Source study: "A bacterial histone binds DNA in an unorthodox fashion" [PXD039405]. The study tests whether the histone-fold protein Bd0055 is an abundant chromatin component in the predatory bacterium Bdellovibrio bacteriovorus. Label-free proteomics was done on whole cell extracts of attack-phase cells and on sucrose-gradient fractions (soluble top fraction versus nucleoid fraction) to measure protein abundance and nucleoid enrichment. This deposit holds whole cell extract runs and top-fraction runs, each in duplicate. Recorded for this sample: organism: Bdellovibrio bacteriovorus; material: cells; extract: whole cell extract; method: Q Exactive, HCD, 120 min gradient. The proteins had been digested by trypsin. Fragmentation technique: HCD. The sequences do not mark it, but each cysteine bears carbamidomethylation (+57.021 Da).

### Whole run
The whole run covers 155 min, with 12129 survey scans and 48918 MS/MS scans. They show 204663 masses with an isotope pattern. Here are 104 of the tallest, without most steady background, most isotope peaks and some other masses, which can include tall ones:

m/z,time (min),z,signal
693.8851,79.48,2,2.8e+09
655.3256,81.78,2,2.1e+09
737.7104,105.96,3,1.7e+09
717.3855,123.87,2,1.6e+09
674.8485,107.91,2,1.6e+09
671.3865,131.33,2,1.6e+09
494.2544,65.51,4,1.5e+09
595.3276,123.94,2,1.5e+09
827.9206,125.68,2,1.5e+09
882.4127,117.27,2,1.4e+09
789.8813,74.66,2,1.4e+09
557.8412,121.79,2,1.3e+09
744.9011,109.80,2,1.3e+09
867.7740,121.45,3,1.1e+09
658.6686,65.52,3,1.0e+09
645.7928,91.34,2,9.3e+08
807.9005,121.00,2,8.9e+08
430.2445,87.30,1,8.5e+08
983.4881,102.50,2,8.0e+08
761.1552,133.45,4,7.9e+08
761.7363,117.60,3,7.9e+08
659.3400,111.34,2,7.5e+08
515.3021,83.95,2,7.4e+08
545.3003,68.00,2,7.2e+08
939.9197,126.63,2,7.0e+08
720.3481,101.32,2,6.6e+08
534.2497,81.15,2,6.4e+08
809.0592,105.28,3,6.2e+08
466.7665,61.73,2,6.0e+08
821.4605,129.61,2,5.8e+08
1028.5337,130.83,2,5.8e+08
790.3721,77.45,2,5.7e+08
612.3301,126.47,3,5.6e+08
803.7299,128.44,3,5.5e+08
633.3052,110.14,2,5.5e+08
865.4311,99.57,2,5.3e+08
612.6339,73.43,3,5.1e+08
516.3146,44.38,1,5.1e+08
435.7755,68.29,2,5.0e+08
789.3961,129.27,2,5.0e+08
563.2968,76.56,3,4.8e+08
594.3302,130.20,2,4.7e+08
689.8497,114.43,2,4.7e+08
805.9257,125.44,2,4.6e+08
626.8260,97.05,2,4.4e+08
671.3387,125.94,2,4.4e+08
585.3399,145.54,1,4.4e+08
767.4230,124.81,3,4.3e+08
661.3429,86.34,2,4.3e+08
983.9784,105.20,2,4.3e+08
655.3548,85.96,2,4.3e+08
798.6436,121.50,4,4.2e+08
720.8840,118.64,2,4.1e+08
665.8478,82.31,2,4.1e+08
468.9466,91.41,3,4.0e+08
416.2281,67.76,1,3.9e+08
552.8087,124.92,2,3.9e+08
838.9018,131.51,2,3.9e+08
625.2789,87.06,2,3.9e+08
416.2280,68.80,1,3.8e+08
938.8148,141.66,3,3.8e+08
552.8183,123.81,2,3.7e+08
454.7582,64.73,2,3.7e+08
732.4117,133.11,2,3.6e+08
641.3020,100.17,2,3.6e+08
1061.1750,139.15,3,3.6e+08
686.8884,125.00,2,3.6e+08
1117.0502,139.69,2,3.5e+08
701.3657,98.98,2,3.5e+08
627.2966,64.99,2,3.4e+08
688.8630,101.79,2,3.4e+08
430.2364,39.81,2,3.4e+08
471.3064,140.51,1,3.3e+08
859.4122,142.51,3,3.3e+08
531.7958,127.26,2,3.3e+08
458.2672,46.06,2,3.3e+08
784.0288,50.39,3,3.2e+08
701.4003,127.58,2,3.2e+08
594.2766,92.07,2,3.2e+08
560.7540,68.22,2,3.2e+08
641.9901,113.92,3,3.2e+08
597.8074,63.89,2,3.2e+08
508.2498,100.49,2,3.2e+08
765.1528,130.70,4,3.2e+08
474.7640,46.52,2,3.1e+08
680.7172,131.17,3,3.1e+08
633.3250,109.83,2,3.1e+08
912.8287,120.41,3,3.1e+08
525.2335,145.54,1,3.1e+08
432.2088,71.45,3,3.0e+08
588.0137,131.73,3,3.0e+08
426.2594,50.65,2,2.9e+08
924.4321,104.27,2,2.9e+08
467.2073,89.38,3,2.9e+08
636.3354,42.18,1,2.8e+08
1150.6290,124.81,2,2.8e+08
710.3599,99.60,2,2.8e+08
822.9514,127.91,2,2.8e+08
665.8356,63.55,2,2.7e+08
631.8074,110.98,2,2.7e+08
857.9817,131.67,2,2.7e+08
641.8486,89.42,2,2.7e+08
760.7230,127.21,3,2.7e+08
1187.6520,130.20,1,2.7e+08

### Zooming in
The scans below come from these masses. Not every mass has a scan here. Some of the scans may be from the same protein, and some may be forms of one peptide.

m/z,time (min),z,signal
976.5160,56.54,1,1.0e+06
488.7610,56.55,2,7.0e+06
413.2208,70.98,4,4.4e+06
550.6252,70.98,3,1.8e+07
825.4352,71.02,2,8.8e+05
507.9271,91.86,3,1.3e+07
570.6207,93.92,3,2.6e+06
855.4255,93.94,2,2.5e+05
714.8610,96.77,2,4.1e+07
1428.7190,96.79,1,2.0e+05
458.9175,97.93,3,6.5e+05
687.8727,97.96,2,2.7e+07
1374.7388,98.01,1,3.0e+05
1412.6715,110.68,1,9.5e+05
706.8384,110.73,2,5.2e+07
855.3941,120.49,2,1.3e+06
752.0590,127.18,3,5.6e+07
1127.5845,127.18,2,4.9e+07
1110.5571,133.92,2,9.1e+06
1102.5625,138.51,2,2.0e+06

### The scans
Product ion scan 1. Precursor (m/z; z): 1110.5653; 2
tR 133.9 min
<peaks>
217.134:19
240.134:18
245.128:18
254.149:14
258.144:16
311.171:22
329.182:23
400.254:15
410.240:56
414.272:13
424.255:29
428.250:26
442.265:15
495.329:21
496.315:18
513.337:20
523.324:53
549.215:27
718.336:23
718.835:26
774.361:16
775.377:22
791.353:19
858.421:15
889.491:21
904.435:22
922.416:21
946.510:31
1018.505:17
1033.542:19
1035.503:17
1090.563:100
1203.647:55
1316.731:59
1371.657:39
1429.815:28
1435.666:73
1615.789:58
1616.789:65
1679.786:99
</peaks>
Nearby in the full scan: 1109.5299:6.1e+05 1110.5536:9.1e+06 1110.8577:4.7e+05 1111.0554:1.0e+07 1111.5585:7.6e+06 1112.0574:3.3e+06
Peptide candidates:
* VGTIGLPFPSTDIM(ox)LIDDDGK (highly likely)
Protein: Long-chain-fatty-acid--CoA ligase (fadD, Q6MM42)
Fragment annotation:
240.134 b3-H2O
258.144 b3
329.182 internal-GTIG
400.254 a5
410.240 b5-H2O
428.250 b5
523.324 b6-H2O
549.215 y5
718.336 y13²⁺
718.835 y13²⁺ 13C
775.377 y7
858.421 y8-CH4SO
922.416 y8
1035.503 y9
1371.657 y13-CH4SO
1435.666 y13
1615.789 y15-CH4SO
1616.789 y15-CH4SO 13C
1679.786 y15

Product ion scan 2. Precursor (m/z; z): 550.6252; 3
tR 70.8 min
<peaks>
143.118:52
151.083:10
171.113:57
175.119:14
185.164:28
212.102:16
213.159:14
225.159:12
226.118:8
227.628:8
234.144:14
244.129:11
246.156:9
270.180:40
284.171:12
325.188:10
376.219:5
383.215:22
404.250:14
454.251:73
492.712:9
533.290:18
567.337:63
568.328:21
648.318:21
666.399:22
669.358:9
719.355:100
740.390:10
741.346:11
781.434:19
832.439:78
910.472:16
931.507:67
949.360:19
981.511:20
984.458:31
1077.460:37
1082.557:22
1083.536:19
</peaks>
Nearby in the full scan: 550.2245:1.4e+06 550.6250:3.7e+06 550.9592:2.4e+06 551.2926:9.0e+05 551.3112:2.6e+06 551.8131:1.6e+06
Peptide candidates:
* KDPNLTAEDVIAHAR (almost certain)
Protein: Long-chain-fatty-acid--CoA ligase (fadD, Q6MM42)
Fragment annotation:
175.119 y1
226.118 b2-H2O
227.628 y4²⁺
244.129 b2
246.156 y2
284.171 y5²⁺
325.188 internal-PNL
383.215 y3
454.251 y4
567.337 y5
666.399 y6
669.358 b6
740.390 b7
781.434 y7
910.472 y8
981.511 y9
984.458 b9
1082.557 y10
1083.536 b10

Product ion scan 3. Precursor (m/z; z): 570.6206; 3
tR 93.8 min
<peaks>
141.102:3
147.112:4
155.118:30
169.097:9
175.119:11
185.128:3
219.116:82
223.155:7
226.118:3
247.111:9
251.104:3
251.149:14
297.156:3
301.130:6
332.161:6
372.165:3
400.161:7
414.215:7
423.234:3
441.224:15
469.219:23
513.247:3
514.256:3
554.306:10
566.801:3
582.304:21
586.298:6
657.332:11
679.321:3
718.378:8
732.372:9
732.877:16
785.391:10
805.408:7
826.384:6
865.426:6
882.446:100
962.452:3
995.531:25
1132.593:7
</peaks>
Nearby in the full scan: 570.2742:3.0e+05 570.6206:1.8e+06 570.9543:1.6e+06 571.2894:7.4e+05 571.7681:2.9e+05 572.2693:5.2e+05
Peptide candidates:
* M(ox)VPAYHLPQAYTFR (almost certain)
Protein: Long-chain-fatty-acid--CoA ligase (fadD, Q6MM42)
Fragment annotation:
141.102 internal-PA-CO
169.097 internal-PA
175.119 y1
219.116 a2
223.155 internal-HL-CO
226.118 internal-PQ
247.111 b2
251.149 internal-HL
297.156 internal-PQA
301.130 internal-YH
332.161 internal-PAY
372.165 internal-AYH
414.215 internal-YHL
423.234 y3
469.219 internal-PAYH
566.801 y9²⁺
582.304 internal-PAYHL
586.298 y4
657.332 y5
732.372 y12²⁺
785.391 y6
865.426 y7-NH3
882.446 y7
995.531 y8
1132.593 y9

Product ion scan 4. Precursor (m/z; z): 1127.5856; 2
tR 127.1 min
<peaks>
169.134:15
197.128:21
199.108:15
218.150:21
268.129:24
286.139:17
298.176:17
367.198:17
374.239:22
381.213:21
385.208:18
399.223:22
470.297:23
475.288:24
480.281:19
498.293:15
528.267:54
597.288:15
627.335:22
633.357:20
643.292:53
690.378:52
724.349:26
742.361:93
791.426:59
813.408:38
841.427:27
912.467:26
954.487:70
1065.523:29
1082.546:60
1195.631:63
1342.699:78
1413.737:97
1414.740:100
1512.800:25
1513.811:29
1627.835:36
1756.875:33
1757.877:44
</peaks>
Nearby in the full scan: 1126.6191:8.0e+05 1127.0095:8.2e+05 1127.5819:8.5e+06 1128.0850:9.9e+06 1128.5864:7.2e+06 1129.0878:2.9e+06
Peptide candidates:
* VPTSLEDVAFLQYTGGTTGVAK (almost certain)
Protein: Long-chain-fatty-acid--CoA ligase (fadD, Q6MM42)
Fragment annotation:
169.134 a2
197.128 b2
199.108 internal-PT
218.150 y2
268.129 internal-PTS-H2O
286.139 internal-PTS
298.176 b3
367.198 b4-H2O
374.239 y4
385.208 b4
399.223 internal-PTSL
470.297 a5
475.288 y5
480.281 b5-H2O
498.293 b5
528.267 internal-PTSLE
627.335 b6
633.357 y7
643.292 internal-PTSLED
690.378 y8
724.349 b7-H2O
742.361 b7
791.426 y9
841.427 b8
912.467 b9
954.487 y10
1065.523 y11-NH3
1082.546 y11
1195.631 y12
1342.699 y13
1413.737 y14
1414.740 y14 13C
1512.800 y15
1513.811 y15 13C
1627.835 y16
1756.875 y17
1757.877 y17 13C

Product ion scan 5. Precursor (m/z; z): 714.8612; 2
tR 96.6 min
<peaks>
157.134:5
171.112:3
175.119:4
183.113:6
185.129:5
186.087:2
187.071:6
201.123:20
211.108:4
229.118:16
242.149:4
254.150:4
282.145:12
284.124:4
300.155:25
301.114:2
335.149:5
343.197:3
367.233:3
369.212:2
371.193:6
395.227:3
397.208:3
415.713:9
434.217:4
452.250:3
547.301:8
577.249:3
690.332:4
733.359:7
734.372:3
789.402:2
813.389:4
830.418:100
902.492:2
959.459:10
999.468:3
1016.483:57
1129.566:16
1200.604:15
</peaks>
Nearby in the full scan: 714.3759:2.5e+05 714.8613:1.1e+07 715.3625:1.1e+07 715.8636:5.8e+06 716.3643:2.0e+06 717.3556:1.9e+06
Peptide candidates:
* EVALGEPGELVCR (almost certain)
Protein: Long-chain-fatty-acid--CoA ligase (fadD, Q6MM42)
Fragment annotation:
157.134 internal-AL-CO
171.112 internal-VA
175.119 y1
185.129 internal-AL
187.071 internal-GE
201.123 a2
211.108 b2-H2O
229.118 b2
242.149 internal-ALG
282.145 b3-H2O
284.124 internal-GEP
300.155 b3
335.149 y2
371.193 internal-ALGE
395.227 b4-H2O
397.208 internal-LGEP
415.713 y7²⁺
434.217 y3
452.250 b5-H2O
547.301 y4
733.359 y6
813.389 y7-NH3
830.418 y7
959.459 y8
1016.483 y9
1129.566 y10
1200.604 y11

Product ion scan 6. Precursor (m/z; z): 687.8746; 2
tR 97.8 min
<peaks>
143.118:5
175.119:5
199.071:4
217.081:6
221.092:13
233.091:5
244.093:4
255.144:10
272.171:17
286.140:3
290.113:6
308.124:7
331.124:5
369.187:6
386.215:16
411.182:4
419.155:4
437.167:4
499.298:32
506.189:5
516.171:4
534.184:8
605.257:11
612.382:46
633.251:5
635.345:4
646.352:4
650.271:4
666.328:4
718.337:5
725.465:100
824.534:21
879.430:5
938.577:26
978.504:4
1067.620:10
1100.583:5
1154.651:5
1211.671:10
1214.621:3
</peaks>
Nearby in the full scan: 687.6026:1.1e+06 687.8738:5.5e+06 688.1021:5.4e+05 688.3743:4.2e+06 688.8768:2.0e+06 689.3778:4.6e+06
Peptide candidates:
* YGSENVLILNPR (almost certain)
Protein: Long-chain-fatty-acid--CoA ligase (fadD, Q6MM42)
Fragment annotation:
175.119 y1
199.071 internal-SE-H2O
217.081 internal-SE
221.092 b2
244.093 internal-EN
255.144 y2-NH3
272.171 y2
290.113 b3-H2O
308.124 b3
331.124 internal-SEN
369.187 y3-NH3
386.215 y3
419.155 b4-H2O
437.167 b4
499.298 y4
534.184 b5-NH3
612.382 y5
633.251 b6-NH3
650.271 b6
725.465 y6
824.534 y7
938.577 y8
1067.620 y9
1154.651 y10
1211.671 y11

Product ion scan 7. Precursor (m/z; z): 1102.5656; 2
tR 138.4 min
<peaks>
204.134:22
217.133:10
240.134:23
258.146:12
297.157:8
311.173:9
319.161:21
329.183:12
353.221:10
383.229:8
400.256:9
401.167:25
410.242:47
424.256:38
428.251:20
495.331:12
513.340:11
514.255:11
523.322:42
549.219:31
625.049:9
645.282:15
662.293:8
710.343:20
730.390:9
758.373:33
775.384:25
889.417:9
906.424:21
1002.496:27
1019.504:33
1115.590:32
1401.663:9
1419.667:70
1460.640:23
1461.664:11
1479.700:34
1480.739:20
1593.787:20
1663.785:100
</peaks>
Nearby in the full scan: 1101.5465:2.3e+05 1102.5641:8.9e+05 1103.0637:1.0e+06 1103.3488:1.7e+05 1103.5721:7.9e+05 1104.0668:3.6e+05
Compared with scan 1, the neutral mass is about 16.00 Da lighter. Shared peaks include scan 1's b3, b5, y5 and y7. Shifted by that mass, divided by the ion's charge: that scan's y8 to 906.424, y9 to 1019.504, y13 to 1419.667, y13²⁺ to 710.343, y15 to 1663.785.
Peptide candidates:
* VGTIGLPFPSTDIMLIDDDGK (almost certain)
Protein: Long-chain-fatty-acid--CoA ligase (fadD, Q6MM42)
Fragment annotation:
204.134 y2
240.134 b3-H2O
258.146 b3
319.161 y3
329.183 internal-GTIG
353.221 b4-H2O
400.256 a5
401.167 internal-PSTD
410.242 b5-H2O
428.251 b5
523.322 b6-H2O
549.219 y5
645.282 y6-NH3
662.293 y6
710.343 y13²⁺
775.384 y7
906.424 y8
1002.496 y9-NH3
1019.504 y9
1401.663 y13-H2O
1419.667 y13
1663.785 y15

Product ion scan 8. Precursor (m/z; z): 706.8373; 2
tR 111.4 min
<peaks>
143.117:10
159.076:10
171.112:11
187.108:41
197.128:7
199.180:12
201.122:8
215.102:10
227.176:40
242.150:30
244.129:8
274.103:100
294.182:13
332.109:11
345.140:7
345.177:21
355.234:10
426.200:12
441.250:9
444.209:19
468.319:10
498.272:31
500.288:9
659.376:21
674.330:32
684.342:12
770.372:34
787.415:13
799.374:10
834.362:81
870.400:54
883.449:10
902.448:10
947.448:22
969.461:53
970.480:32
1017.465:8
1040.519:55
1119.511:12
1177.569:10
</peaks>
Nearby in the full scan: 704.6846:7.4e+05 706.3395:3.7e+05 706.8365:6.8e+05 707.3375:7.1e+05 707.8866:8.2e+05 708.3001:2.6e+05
Peptide candidates:
* TGDVAVADADGFFK (almost certain)
Protein: Long-chain-fatty-acid--CoA ligase (fadD, Q6MM42)
Fragment annotation:
143.117 internal-VA-CO
159.076 b2
171.112 internal-VA
187.108 internal-DV-CO
215.102 internal-DV
242.150 internal-AVA
274.103 b3
294.182 y2
426.200 b5-H2O
441.250 y3
444.209 b5
498.272 y4
684.342 y6
799.374 y7
870.400 y8
969.461 y9
1040.519 y10
1119.511 b12

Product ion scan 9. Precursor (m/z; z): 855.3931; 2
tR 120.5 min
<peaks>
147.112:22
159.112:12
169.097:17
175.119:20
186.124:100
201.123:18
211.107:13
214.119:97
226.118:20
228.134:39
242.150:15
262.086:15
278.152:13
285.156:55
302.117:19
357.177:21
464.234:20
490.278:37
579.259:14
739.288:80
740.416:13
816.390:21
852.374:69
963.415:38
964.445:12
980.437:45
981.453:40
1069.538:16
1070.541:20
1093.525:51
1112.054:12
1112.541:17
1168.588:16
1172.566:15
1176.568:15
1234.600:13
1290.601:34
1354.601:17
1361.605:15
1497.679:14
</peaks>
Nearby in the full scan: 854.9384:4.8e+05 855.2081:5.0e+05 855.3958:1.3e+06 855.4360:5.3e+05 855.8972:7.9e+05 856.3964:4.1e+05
Peptide candidates:
* NVAANM(ox)LQICDWMK (almost certain)
Protein: Long-chain-fatty-acid--CoA ligase (fadD, Q6MM42)
Fragment annotation:
147.112 y1
186.124 a2
214.119 b2
242.150 internal-LQ
262.086 internal-NM(ox)
278.152 y2
285.156 b3
464.234 y3
579.259 y4
739.288 y5
852.374 y6
963.415 y7-NH3
980.437 y7
1093.525 y8
1290.601 y10-CH4SO
1354.601 y10

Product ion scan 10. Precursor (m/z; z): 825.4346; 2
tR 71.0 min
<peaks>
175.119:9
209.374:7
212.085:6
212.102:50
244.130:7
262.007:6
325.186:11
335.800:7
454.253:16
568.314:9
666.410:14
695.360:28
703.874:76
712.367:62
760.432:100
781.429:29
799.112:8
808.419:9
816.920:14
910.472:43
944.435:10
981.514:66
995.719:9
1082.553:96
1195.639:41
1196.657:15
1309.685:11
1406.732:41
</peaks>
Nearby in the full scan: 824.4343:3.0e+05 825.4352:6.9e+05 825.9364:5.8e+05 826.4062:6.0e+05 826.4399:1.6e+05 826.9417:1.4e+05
The same neutral mass as scan 2, at another charge and at about the same time. Recurring here: scan 2's b2, y1, y4, y6, y7, y8, y9 and y10.
Peptide candidates:
* KDPNLTAEDVIAHAR (almost certain)
Protein: Long-chain-fatty-acid--CoA ligase (fadD, Q6MM42)
Fragment annotation:
175.119 y1
212.102 internal-PN
244.130 b2
325.186 internal-PNL
454.253 y4
568.314 b5
666.410 y6
695.360 y13-NH3²⁺
703.874 y13²⁺
781.429 y7
816.920 precursor-NH3²⁺
910.472 y8
981.514 y9
1082.553 y10
1195.639 y11
1309.685 y12
1406.732 y13

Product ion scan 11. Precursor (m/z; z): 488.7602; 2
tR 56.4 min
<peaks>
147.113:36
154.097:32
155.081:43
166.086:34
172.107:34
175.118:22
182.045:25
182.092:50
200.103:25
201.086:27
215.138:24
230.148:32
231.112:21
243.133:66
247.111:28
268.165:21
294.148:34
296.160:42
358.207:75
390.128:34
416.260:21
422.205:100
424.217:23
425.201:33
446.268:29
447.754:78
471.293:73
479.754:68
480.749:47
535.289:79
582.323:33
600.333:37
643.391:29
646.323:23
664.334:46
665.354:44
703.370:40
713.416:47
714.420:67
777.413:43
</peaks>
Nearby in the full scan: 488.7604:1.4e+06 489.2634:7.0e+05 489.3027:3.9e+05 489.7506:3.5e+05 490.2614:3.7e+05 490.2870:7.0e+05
Peptide candidates:
* QALELGAM(ox)K (almost certain)
Protein: Long-chain-fatty-acid--CoA ligase (fadD, Q6MM42)
Fragment annotation:
147.113 y1
172.107 a2
182.092 b2-H2O
200.103 b2
215.138 internal-LE-CO
230.148 y2-CH4SO
243.133 internal-LE
294.148 y2
296.160 b3-NH3
358.207 y4-CH4SO
422.205 y4
424.217 b4-H2O
425.201 b4-NH3
471.293 y5-CH4SO
479.754 precursor-H2O²⁺
535.289 y5
600.333 y6-CH4SO
646.323 y6-H2O
664.334 y6
665.354 b7-H2O
713.416 y7-CH4SO
777.413 y7

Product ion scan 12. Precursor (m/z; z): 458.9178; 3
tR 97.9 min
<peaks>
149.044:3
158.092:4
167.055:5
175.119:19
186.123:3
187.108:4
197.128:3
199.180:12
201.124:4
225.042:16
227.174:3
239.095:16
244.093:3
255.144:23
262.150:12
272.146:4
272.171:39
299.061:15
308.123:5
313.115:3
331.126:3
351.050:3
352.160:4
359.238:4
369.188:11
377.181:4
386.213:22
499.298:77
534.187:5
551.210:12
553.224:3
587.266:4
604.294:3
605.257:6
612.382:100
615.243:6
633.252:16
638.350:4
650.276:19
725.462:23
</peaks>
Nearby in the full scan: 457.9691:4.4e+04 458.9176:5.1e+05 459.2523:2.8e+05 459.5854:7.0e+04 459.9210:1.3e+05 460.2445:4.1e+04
Same neutral mass as scan 6, at another charge and at about the same time. Recurring here: scan 6's b3, b6, y1, y2, y3, y4, y5 and y6.
Peptide candidates:
* YGSENVLILNPR (almost certain)
Protein: Long-chain-fatty-acid--CoA ligase (fadD, Q6MM42)
Fragment annotation:
158.092 y1-NH3
175.119 y1
199.180 internal-LI-CO
227.174 internal-LI
244.093 internal-EN
255.144 y2-NH3
272.171 y2
308.123 b3
313.115 internal-SEN-H2O
331.126 internal-SEN
369.188 y3-NH3
386.213 y3
499.298 y4
534.187 b5-NH3
551.210 b5
612.382 y5
633.252 b6-NH3
650.276 b6
725.462 y6

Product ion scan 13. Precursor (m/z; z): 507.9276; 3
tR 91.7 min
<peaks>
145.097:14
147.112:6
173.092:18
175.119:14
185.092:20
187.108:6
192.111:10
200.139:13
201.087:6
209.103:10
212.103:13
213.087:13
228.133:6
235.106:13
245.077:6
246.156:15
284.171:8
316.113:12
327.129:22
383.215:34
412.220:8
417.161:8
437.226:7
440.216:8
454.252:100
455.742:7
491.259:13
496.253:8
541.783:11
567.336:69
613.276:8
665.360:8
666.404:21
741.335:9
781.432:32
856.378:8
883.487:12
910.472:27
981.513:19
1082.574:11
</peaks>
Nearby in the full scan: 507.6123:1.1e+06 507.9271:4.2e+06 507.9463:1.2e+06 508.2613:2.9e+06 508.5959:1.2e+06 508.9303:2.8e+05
Compared with scan 2, this peptide measures about 128.09 Da lighter. The peaks in common include scan 2's y3, y4, y5, y5²⁺, y6, y7, y8 and y9.
Peptide candidates:
* DPNLTAEDVIAHAR (almost certain)
Protein: Long-chain-fatty-acid--CoA ligase (fadD, Q6MM42)
Fragment annotation:
145.097 internal-TA-CO
173.092 internal-TA
175.119 y1
185.092 a2
192.111 y3²⁺
200.139 internal-NL-CO
201.087 internal-AE
209.103 internal-AH
212.103 internal-PN
213.087 b2
228.133 internal-NL
245.077 internal-ED
246.156 y2
284.171 y5²⁺
316.113 internal-AED
327.129 b3
383.215 y3
412.220 a4
417.161 internal-TAED
437.226 y4-NH3
440.216 b4
454.252 y4
455.742 y8²⁺
491.259 y9²⁺
541.783 y10²⁺
567.336 y5
666.404 y6
741.335 b7
781.432 y7
910.472 y8
981.513 y9

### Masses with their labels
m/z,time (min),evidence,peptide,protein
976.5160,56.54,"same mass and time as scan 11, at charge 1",QALELGAM(ox)K,fadD
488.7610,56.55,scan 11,QALELGAM(ox)K,fadD
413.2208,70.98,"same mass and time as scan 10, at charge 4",KDPNLTAEDVIAHAR,fadD
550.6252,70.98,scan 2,KDPNLTAEDVIAHAR,fadD
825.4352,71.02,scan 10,KDPNLTAEDVIAHAR,fadD
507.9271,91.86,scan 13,DPNLTAEDVIAHAR,fadD
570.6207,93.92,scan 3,M(ox)VPAYHLPQAYTFR,fadD
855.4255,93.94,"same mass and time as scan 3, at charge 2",M(ox)VPAYHLPQAYTFR,fadD
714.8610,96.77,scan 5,EVALGEPGELVCR,fadD
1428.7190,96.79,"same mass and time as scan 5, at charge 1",EVALGEPGELVCR,fadD
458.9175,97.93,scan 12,YGSENVLILNPR,fadD
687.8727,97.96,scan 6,YGSENVLILNPR,fadD
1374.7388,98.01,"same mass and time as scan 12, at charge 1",YGSENVLILNPR,fadD
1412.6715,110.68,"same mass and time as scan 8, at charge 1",TGDVAVADADGFFK,fadD
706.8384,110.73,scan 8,TGDVAVADADGFFK,fadD
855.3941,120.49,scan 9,NVAANM(ox)LQICDWMK,fadD
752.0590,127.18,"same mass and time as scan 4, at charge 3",VPTSLEDVAFLQYTGGTTGVAK,fadD
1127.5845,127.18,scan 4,VPTSLEDVAFLQYTGGTTGVAK,fadD
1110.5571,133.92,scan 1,VGTIGLPFPSTDIM(ox)LIDDDGK,fadD
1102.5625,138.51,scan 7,VGTIGLPFPSTDIMLIDDDGK,fadD

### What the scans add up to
- Scans 1, 2, 3, 4, 5, 6, 7, 8, 9, 10, 11, 12 and 13: 10 peptides of Long-chain-fatty-acid--CoA ligase (fadD, Q6MM42). These scans cover residues 174-196, 201-222, 230-243, 275-286, 377-410, 436-449 and 504-518 of its 554 residues.